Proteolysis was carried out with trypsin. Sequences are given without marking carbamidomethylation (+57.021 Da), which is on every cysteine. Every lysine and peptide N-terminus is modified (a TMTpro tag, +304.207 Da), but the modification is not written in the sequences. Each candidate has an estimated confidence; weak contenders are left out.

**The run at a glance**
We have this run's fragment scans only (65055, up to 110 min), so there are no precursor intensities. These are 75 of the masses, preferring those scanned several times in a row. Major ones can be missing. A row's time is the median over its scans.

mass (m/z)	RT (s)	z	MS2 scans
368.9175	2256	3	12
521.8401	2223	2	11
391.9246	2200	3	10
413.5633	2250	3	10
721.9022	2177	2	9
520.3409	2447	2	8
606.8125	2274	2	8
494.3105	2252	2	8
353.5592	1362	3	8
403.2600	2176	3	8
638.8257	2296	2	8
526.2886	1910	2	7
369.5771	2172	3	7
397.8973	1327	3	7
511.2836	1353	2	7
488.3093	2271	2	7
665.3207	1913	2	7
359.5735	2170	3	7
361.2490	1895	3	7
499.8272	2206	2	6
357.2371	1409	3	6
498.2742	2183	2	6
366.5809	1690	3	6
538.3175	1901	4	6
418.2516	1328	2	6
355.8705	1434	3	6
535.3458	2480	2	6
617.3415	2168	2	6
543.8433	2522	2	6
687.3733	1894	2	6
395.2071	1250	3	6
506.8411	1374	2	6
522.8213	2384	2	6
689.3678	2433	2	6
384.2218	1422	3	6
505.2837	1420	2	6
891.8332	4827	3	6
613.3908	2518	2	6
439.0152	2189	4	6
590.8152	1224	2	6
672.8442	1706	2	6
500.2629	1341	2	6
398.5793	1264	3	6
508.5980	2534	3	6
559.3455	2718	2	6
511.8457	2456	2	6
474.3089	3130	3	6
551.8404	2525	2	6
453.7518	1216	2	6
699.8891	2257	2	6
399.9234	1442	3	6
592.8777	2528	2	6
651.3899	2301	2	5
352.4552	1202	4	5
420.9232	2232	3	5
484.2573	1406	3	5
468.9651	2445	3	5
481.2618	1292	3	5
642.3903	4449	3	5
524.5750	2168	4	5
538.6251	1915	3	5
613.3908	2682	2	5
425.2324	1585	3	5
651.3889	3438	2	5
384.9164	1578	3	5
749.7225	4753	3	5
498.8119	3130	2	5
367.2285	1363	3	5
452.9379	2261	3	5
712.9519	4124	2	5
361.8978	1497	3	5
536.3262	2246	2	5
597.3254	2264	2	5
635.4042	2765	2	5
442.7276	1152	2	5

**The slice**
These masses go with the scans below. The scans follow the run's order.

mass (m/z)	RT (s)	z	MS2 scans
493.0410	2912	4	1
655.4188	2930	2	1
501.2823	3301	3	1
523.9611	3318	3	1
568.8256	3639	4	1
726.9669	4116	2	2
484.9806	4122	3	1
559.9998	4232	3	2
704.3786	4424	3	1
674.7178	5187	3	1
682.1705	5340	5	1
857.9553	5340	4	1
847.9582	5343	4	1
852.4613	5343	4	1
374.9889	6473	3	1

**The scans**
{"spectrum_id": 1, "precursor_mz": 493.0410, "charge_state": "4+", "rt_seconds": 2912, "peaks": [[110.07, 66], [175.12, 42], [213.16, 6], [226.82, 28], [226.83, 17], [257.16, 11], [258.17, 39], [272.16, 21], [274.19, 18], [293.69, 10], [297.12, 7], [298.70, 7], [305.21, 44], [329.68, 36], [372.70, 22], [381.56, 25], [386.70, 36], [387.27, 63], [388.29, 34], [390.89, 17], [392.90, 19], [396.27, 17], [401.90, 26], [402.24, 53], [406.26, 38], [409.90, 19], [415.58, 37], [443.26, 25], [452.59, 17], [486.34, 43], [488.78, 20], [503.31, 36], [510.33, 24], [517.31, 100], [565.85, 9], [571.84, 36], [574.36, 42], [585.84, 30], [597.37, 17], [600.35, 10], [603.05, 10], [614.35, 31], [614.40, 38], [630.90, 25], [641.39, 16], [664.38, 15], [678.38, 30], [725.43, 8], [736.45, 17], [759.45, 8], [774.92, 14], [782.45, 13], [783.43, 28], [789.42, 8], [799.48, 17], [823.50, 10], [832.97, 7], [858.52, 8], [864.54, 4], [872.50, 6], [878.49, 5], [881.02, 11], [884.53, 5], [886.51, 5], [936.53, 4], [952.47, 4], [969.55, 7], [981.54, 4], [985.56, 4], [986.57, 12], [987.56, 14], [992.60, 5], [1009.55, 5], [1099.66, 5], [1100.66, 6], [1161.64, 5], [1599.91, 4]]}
Sequence: VTFRPQHGQQVLVR
ID confidence: very high, 99%
Explained peaks:
- y1 +R, 175.12
- y2 +V, 274.19
- y3 +L, 387.27
- y4 +V, 486.34
- y5 +Q, 614.40
- y7 +GQ, 799.48
- y8 +H, 936.53
- y10 +PQ, 1161.64
- y13++ +TFR, 783.43
- b6++, 517.31
- b7++ +H, 585.84
- b7+++, 390.89
- b8++ +G, 614.35
- b8+++, 409.90
- b9++ +Q, 678.38
- b9+++, 452.59
- y2-NH3, 257.16
- y5-NH3, 597.37
- y6-NH3, 725.43
- y7-NH3, 782.45
- y13-NH3++, 774.92
- parent-NH3++++, 488.78
- int. VL, 213.16
- Imm-H, 110.07
- whole tag, 305.21

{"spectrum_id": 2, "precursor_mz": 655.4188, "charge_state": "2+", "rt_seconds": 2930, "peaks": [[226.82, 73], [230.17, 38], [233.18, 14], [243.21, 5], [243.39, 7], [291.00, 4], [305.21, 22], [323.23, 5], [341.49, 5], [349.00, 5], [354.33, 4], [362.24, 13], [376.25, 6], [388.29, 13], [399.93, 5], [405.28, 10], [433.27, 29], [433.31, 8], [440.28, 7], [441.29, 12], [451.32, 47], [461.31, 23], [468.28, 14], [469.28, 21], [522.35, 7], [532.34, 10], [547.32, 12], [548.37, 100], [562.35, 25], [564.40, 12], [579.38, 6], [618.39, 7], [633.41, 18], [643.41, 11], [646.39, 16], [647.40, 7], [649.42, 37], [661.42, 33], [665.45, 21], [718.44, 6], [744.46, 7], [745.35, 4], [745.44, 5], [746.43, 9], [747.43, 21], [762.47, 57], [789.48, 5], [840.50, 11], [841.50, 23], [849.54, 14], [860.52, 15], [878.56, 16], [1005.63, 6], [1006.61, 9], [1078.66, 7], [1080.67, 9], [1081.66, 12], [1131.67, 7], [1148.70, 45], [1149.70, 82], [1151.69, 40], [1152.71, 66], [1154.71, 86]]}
Sequence: none found

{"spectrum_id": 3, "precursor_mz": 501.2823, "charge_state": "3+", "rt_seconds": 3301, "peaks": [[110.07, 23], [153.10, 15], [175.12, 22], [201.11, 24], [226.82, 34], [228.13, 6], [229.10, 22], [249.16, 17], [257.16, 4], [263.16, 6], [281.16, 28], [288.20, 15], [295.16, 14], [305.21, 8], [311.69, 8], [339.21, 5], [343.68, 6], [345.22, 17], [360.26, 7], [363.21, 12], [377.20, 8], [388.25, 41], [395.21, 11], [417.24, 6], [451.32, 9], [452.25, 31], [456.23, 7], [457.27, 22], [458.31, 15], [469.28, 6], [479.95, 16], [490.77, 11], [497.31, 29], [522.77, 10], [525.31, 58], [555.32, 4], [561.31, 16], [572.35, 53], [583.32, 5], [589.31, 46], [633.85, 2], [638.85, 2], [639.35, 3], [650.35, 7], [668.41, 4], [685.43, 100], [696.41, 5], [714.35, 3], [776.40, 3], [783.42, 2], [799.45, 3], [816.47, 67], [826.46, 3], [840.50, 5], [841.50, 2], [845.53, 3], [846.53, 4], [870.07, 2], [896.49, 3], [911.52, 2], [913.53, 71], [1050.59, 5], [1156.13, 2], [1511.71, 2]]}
Sequence: M[Oxidation]HPMLNIAVR
ID confidence: very high, 99%
Explained peaks:
- y1 +R, 175.12
- y3 +AV, 345.22
- y4 +I, 458.31
- y5 +N, 572.35
- y6 +L, 685.43
- y7 +M, 816.47
- y8 +P, 913.53
- y8++, 457.27
- y9 +H, 1050.59
- b1 +M[Oxidation], 452.25
- b2 +H, 589.31
- b2++, 295.16
- b3++ +P, 343.68
- b6++ +MLN, 522.77
- y2-NH3, 257.16
- y5-NH3, 555.32
- y6-NH3, 668.41
- y7-NH3, 799.45
- y8-NH3, 896.49
- b2-CH4SO, 525.31
- a2, 561.31
- parent-CH4SO+++, 479.95
- int. PM-CO, 201.11
- int. LN, 228.13
- int. PM, 229.10
- int. PMLN, 456.23
- Imm-H, 110.07
- whole tag, 305.21

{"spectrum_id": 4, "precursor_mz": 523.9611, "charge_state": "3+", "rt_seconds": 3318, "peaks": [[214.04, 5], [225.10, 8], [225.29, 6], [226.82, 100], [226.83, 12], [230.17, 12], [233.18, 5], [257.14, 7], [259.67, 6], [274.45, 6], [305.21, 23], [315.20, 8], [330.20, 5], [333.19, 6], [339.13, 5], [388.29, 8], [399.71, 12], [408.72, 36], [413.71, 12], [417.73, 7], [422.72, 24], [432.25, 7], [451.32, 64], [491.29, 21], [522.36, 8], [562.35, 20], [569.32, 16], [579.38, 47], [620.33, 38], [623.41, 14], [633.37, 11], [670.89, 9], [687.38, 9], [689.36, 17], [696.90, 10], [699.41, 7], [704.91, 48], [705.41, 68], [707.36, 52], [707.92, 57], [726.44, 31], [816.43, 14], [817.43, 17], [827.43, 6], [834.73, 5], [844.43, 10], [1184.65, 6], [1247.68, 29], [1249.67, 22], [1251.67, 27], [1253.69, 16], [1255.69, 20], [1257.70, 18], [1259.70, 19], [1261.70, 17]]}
Sequence: WESHFQK
ID confidence: very high, 99%
Explained peaks:
- y1 +K, 451.32
- y2 +Q, 579.38
- y3 +F, 726.44
- y4++ +H, 432.25
- b1 +W, 491.29
- b2 +E, 620.33
- b3 +S, 707.36
- b4 +H, 844.43
- b4++, 422.72
- y2-NH3, 562.35
- b3-H2O, 689.36
- b4-H2O++, 413.71
- a4, 816.43
- whole tag, 305.21

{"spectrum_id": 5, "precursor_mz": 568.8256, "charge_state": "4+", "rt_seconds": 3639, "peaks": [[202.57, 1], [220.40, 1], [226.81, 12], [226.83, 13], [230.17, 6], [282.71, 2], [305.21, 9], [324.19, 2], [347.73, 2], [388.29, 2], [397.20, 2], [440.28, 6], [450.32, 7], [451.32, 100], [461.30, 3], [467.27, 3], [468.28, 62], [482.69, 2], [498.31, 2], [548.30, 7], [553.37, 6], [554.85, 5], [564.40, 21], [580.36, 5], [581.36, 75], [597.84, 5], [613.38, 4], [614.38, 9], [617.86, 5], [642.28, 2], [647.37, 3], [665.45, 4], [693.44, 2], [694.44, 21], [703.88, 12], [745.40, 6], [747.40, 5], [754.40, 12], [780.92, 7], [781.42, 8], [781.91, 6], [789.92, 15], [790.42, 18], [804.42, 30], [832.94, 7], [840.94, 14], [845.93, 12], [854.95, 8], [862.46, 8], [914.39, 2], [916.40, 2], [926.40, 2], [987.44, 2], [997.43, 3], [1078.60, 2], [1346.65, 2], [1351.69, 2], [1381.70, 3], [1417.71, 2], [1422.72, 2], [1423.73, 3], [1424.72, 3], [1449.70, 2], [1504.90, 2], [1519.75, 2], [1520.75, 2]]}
Sequence: YIIAGTDRPDSNTLK
ID confidence: very high, 99%
Explained peaks:
- y1 +K, 451.32
- y2 +L, 564.40
- y2++, 282.71
- y3 +T, 665.45
- y7, 1078.60
- y8++ +R, 617.86
- y11++ +GTD, 754.40
- y12++ +A, 789.92
- b1 +Y, 468.28
- b2 +I, 581.36
- b3 +I, 694.44
- b8++, 597.84
- b10++ +PD, 703.88
- b11++ +S, 747.40
- b12++ +N, 804.42
- b13++ +T, 854.95
- y11-H2O++, 745.40
- y12-H2O++, 780.92
- b13-H2O++, 845.93
- a1, 440.28
- a2, 553.37
- whole tag, 305.21
- y12-H2O++ iso1, 781.42
- y12++ iso1, 790.42

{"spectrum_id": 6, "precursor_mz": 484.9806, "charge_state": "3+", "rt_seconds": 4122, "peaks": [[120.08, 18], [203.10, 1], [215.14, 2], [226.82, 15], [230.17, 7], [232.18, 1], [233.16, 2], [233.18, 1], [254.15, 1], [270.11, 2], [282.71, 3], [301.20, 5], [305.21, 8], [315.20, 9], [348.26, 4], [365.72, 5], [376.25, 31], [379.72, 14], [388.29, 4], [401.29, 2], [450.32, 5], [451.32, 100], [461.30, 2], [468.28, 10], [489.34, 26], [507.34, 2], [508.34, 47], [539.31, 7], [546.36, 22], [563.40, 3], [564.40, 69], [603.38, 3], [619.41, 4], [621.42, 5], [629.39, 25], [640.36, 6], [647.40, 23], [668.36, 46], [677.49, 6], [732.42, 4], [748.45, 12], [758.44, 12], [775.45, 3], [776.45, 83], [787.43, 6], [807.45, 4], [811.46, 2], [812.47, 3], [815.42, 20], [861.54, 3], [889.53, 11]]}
Sequence: AIGTEILK
ID confidence: very high, 99%
Explained peaks:
- y1 +K, 451.32
- y2 +L, 564.40
- y2++, 282.71
- y3 +I, 677.49
- b1 +A, 376.25
- b2 +I, 489.34
- b3 +G, 546.36
- b4 +T, 647.40
- b5 +E, 776.45
- b6 +I, 889.53
- b4-H2O, 629.39
- b5-H2O, 758.44
- a1, 348.26
- a4, 619.41
- a5, 748.45
- a6, 861.54
- whole tag, 305.21

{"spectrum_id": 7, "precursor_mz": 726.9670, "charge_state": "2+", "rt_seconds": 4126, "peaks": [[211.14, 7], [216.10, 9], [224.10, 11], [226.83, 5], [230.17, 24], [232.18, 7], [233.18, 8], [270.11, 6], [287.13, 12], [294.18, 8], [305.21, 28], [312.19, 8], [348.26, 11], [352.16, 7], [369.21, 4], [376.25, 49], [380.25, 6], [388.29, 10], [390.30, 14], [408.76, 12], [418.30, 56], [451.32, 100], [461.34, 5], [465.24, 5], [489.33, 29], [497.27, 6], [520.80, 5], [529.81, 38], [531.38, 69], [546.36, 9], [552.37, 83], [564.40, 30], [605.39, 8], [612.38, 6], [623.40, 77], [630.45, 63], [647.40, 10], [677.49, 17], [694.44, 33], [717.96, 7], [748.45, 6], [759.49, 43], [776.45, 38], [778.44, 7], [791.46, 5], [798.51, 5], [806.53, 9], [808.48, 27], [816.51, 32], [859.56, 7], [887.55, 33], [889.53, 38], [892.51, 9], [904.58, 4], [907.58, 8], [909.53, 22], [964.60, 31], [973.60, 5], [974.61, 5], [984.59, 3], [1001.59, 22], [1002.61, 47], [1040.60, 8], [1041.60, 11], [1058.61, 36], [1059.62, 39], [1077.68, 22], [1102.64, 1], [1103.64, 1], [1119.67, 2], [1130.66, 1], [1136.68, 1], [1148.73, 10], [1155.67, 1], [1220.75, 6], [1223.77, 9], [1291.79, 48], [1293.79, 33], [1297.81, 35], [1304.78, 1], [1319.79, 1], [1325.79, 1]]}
The same neutral mass as scan 6, in a different charge state and at about the same time. Recurring here: that scan's b2, b3, b4, b5, b6, y1, y2 and y3.
Sequence: AIGTEILK
ID confidence: very high, 99%
Explained peaks:
- y1 +K, 451.32
- y2 +L, 564.40
- y3 +I, 677.49
- y4 +E, 806.53
- y5 +T, 907.58
- y6 +G, 964.60
- y7 +I, 1077.68
- b1 +A, 376.25
- b2 +I, 489.33
- b3 +G, 546.36
- b4 +T, 647.40
- b5 +E, 776.45
- b6 +I, 889.53
- b7 +L, 1002.61
- a1, 348.26
- a2, 461.34
- a5, 748.45
- parent-H2O++, 717.96
- whole tag, 305.21
Another precursor seems to contribute: IIVEGANGPITNAATK [z=3] - b2 531.38, y2 552.37, y3 623.40, b3 630.45, y4 694.44, b4 759.49, y5 808.48, b5 816.51, b6 887.55, y6 909.53, b7 1001.59, b8 1058.61, y8 1119.67, b9 1155.67

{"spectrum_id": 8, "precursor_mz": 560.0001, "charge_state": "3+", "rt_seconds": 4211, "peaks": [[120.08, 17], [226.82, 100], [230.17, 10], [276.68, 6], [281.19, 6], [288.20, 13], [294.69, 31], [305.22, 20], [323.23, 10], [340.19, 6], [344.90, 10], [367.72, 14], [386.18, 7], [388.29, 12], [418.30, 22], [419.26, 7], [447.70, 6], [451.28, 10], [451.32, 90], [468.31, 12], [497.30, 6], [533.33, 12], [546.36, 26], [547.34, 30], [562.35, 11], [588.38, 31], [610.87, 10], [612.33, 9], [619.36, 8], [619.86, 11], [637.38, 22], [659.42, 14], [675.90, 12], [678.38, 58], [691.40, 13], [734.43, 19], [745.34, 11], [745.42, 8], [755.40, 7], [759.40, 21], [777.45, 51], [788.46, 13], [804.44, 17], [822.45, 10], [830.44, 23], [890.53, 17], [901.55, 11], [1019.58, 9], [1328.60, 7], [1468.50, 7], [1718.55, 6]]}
Sequence: LEMVIEAHK
ID confidence: very high, 99%
Explained peaks:
- y1 +K, 451.32
- y2 +H, 588.38
- y2++, 294.69
- y3 +A, 659.42
- y4 +E, 788.46
- y5 +I, 901.55
- y5++, 451.28
- b1 +L, 418.30
- b2 +E, 547.34
- b3 +M, 678.38
- b4 +V, 777.45
- b5 +I, 890.53
- b6 +E, 1019.58
- whole tag, 305.22

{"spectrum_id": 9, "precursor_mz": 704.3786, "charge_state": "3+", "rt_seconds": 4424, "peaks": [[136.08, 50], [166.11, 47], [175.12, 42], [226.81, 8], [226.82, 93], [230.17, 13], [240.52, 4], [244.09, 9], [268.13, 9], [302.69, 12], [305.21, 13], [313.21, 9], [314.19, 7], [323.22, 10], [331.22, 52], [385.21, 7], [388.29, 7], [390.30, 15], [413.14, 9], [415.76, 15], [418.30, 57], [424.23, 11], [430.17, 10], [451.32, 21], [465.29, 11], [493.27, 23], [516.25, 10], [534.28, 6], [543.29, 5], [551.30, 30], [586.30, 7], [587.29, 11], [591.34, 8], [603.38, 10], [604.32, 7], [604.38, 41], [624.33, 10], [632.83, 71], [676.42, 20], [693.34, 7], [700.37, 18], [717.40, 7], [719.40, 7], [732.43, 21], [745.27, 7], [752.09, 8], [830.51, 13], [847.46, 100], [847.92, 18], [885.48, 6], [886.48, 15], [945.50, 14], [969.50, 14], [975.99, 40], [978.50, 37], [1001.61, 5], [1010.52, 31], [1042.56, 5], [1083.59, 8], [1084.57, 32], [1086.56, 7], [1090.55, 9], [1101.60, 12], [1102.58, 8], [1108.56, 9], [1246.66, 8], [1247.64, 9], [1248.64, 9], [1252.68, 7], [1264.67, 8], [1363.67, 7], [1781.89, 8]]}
Sequence: LWQDYPTSVLASDRR
ID confidence: very high, 99%
Explained peaks:
- y1 +R, 175.12
- y2 +R, 331.22
- y2++, 166.11
- y5 +ASD, 604.32
- y6 +L, 717.40
- y10, 1101.60
- y10++, 551.30
- y11 +Y, 1264.67
- y11++, 632.83
- b1 +L, 418.30
- b2 +W, 604.38
- b3 +Q, 732.43
- b4 +D, 847.46
- b5 +Y, 1010.52
- y2-H2O, 313.21
- y2-NH3, 314.19
- y4-NH3, 516.25
- y5-H2O, 586.30
- y5-NH3, 587.29
- y6-NH3, 700.37
- y8-H2O, 885.48
- y8-NH3, 886.48
- y10-H2O, 1083.59
- y10-NH3, 1084.57
- y11-H2O, 1246.66
- y11-NH3, 1247.64
- y11-NH3++, 624.33
- b6-NH3, 1090.55
- a1, 390.30
- int. QD, 244.09
- int. PTSV, 385.21
- int. WQD, 430.17
- Imm-Y, 136.08
- whole tag, 305.21
- y11-NH3 iso1, 1248.64

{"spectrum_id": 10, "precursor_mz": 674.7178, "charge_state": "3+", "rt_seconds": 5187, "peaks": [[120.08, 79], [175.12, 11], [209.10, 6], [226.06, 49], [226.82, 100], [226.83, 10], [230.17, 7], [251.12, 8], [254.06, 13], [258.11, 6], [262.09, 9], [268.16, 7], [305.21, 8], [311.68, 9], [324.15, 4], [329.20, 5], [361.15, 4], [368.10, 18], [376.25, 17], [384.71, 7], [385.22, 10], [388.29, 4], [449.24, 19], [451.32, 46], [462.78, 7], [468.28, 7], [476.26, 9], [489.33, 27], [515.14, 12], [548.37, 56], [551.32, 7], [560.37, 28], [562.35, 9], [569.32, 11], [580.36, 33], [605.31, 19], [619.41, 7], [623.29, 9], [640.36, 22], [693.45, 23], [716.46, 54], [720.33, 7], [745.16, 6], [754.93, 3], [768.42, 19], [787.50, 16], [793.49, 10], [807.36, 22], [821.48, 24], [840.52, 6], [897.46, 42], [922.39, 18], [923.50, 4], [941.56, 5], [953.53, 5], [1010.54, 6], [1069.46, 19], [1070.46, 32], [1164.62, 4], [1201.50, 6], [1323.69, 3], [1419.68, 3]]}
Sequence: YTAQELATFLEK
ID confidence: very high, 99%
Explained peaks:
- y1 +K, 451.32
- y2 +E, 580.36
- y3 +L, 693.45
- y5 +TF, 941.56
- b1 +Y, 468.28
- b2 +T, 569.32
- b3 +A, 640.36
- b4 +Q, 768.42
- b5 +E, 897.46
- b6 +L, 1010.54
- y2-H2O, 562.35
- b2-H2O, 551.32
- b8-H2O, 1164.62
- Imm-F, 120.08
- whole tag, 305.21
Another precursor seems to contribute: ALANFMFDSDEAMVR [z=3] - y1 175.12, y4 476.26, b2 489.33, b3 560.37, y5 605.31, y6 720.33, y7 807.36, b5 821.48, y8 922.39, y9 1069.46

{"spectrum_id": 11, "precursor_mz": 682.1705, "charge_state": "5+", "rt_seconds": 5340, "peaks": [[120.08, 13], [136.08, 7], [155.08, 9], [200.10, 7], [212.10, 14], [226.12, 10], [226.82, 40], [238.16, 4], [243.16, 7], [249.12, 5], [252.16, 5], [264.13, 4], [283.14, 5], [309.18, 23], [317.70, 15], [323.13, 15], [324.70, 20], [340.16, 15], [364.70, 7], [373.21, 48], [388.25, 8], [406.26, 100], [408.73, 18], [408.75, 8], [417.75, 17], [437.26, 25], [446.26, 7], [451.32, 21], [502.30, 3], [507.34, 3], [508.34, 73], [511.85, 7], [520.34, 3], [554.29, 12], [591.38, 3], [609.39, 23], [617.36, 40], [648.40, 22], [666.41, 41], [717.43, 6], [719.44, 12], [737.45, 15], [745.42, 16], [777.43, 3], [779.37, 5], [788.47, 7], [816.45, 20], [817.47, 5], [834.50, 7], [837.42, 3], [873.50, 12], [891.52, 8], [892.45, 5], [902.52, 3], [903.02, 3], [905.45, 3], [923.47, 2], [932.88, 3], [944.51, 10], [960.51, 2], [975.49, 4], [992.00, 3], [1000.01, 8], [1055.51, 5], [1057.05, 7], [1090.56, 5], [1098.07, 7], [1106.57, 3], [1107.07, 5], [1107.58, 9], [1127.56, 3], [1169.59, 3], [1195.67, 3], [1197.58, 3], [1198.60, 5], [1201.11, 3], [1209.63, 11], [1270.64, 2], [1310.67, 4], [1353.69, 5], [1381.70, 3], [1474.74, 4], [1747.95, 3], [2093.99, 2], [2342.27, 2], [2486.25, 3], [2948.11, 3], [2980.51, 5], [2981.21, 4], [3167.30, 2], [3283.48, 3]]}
Sequence: TPNQAQYIANILDHDITFGVGPAGTGK
ID confidence: very high, 99%
Explained peaks:
- y1 +K, 451.32
- y2 +G, 508.34
- y3 +T, 609.39
- y4 +G, 666.41
- y5 +A, 737.45
- y6 +P, 834.50
- y6++, 417.75
- y7 +G, 891.52
- y7++, 446.26
- b1 +T, 406.26
- b3 +PN, 617.36
- b4 +Q, 745.42
- b5 +A, 816.45
- b6 +Q, 944.51
- b7 +Y, 1107.58
- b15++, 1000.01
- b17++ +IT, 1107.07
- y3-H2O, 591.38
- y4-H2O, 648.40
- y4-H2O++, 324.70
- y5-H2O, 719.44
- y6-NH3, 817.47
- y6-H2O++, 408.75
- y7-H2O, 873.50
- y7-H2O++, 437.26
- b17-H2O++, 1098.07
- int. GP, 155.08
- int. QA, 200.10
- int. PN, 212.10
- int. GPA, 226.12
- int. TF, 249.12
- int. GPAG, 283.14
- int. PNQ, 340.16
- Imm-F, 120.08
- Imm-Y, 136.08

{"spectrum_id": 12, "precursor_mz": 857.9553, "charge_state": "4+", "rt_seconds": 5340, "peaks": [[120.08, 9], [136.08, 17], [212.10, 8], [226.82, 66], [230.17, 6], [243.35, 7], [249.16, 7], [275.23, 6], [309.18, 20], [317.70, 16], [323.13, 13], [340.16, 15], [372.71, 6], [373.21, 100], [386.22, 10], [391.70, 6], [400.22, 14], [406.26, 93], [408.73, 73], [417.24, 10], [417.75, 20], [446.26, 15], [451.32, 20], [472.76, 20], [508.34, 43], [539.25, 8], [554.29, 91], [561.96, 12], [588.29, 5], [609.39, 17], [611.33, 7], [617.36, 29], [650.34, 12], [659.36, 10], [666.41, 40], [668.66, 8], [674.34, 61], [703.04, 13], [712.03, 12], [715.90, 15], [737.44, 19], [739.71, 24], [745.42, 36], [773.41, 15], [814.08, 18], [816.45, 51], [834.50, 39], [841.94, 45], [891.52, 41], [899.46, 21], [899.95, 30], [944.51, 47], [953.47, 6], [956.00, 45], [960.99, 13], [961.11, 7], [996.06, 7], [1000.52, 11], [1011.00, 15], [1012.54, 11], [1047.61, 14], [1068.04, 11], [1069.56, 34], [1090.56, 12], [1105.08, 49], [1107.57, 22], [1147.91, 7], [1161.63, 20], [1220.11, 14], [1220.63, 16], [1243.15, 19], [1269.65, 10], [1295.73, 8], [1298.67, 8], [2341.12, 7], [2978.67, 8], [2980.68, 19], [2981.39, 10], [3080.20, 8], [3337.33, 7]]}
Against scan 11, this peptide measures about 21.98 Da heavier. The peaks in common include scan 11's y2, y3, y4, y5, y6, y6++, y7 and y7++. Moved by the same mass, divided by the ion's charge: that scan's b15++ to 1011.00.
Sequence: TPNQAQYIANILDHDITFGVGPAGTGK and a sodium ion in place of a proton (+21.982 Da), position not fixed by the fragments
ID confidence: high, 90%
Explained peaks:
- y1 +K, 451.32
- y2 +G, 508.34
- y3 +T, 609.39
- y4 +G, 666.41
- y5 +A, 737.44
- y6 +P, 834.50
- y6++, 417.75
- y7 +G, 891.52
- y7++, 446.26
- y9 +GV, 1047.61
- y11 +TF, 1295.73
- y13++ +D[Cation:Na]I, 773.41
- y14++ +H, 841.94
- y15++ +D, 899.46
- y16++ +L, 956.00
- y17++ +I, 1012.54
- y18++ +N, 1069.56
- y19++ +A, 1105.08
- y20++ +I, 1161.63
- y21++ +Y, 1243.15
- b1 +T, 406.26
- b3 +PN, 617.36
- b4 +Q, 745.42
- b5 +A, 816.45
- b6 +Q, 944.51
- b7 +Y, 1107.57
- b15++, 1011.00
- b19++, 1220.11
- b20++ +V, 1269.65
- y22-NH3++, 1298.67
- b7-NH3, 1090.56
- int. PN, 212.10
- int. PNQ, 340.16
- int. PNQAQ, 539.25
- Imm-F, 120.08
- Imm-Y, 136.08
- y15++ iso1, 899.95

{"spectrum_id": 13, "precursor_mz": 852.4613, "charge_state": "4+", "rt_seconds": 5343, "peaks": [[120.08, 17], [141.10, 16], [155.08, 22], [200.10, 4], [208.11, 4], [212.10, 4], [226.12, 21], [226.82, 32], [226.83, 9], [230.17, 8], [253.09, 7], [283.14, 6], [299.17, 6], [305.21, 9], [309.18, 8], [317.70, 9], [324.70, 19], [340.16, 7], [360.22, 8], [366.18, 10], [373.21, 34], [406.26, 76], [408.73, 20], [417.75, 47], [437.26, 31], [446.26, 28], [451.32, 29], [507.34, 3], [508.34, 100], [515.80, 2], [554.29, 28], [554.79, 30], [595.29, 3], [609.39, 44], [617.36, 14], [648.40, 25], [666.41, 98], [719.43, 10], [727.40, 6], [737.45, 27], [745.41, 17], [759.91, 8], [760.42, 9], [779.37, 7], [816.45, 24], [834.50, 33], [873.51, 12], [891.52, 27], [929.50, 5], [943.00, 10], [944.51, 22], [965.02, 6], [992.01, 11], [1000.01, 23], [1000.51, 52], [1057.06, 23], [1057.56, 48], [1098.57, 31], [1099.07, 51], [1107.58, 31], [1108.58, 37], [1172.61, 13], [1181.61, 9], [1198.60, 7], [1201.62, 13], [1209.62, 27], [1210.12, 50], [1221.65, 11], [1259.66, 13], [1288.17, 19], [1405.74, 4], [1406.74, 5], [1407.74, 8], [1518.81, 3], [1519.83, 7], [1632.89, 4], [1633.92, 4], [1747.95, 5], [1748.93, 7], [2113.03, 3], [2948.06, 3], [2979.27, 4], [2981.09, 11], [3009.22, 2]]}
Same neutral mass as scan 11, in a different charge state and at about the same time. Recurring here: scan 11's y2, y3, y4, y5, y6, y6++, y7 and y7++.
Sequence: TPNQAQYIANILDHDITFGVGPAGTGK
ID confidence: very high, 99%
Explained peaks:
- y1 +K, 451.32
- y2 +G, 508.34
- y3 +T, 609.39
- y4 +G, 666.41
- y5 +A, 737.45
- y6 +P, 834.50
- y6++, 417.75
- y7 +G, 891.52
- y7++, 446.26
- b1 +T, 406.26
- b3 +PN, 617.36
- b4 +Q, 745.41
- b5 +A, 816.45
- b6 +Q, 944.51
- b7 +Y, 1107.58
- b10 +IAN, 1405.74
- b15++, 1000.01
- y4-H2O, 648.40
- y4-H2O++, 324.70
- y5-H2O, 719.43
- y5-H2O++, 360.22
- y7-H2O, 873.51
- y7-H2O++, 437.26
- b4-H2O, 727.40
- b17-NH3++, 1098.57
- int. GP, 155.08
- int. QA, 200.10
- int. PN, 212.10
- int. GPA, 226.12
- int. DH, 253.09
- int. GPAG, 283.14
- int. IAN, 299.17
- int. PNQ, 340.16
- int. LDH, 366.18
- Imm-F, 120.08
- whole tag, 305.21
- b15++ iso1, 1000.51
- b17-NH3++ iso1, 1099.07
- b7 iso1, 1108.58
- b10 iso1, 1406.74
- b10 iso2, 1407.74

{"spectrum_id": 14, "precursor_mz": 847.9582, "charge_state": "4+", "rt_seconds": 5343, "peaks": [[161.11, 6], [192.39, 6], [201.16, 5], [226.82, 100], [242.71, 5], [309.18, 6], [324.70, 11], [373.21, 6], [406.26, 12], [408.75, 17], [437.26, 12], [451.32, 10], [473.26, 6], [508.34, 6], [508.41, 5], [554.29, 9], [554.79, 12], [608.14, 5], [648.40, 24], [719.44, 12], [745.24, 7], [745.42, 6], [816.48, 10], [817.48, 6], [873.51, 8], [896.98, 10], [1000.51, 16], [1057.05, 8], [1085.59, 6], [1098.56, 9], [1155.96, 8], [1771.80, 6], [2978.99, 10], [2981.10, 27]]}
Sequence: TPNQAQYIANILDHDITFGVGPAGT[Dehydrated]GK
ID confidence: low, 40%
Explained peaks:
- y1 +K, 451.32
- y2 +G, 508.34
- y4 +GT[Dehydrated], 648.40
- y4++, 324.70
- y5 +A, 719.44
- y6 +P, 816.48
- y6++, 408.75
- y7 +G, 873.51
- y7++, 437.26
- b1 +T, 406.26
- b4 +PNQ, 745.42
- b17-NH3++, 1098.56

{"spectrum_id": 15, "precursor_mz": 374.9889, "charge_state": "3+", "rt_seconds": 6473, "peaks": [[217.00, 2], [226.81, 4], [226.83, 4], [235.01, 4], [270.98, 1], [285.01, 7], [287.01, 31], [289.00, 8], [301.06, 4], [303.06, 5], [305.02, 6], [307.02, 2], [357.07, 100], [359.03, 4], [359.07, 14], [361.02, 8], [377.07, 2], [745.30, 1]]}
Sequence: unassigned

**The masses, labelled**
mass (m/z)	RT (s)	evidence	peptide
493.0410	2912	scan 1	VTFRPQHGQQVLVR
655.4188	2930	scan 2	not assigned
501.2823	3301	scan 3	M[Oxidation]HPMLNIAVR
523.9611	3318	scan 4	WESHFQK
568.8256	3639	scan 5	YIIAGTDRPDSNTLK
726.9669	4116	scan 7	AIGTEILK
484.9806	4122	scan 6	AIGTEILK
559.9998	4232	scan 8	LEMVIEAHK
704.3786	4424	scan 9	LWQDYPTSVLASDRR
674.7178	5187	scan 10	YTAQELATFLEK
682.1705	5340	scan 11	TPNQAQYIANILDHDITFGVGPAGTGK
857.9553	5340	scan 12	TPNQAQYIANILDHDITFGVGPAGTGK, carrying a sodium ion in place of a proton (+21.982 Da) at an undetermined site
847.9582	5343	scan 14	TPNQAQYIANILDHDITFGVGPAGT[Dehydrated]GK (only a guess)
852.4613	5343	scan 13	TPNQAQYIANILDHDITFGVGPAGTGK
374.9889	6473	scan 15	not assigned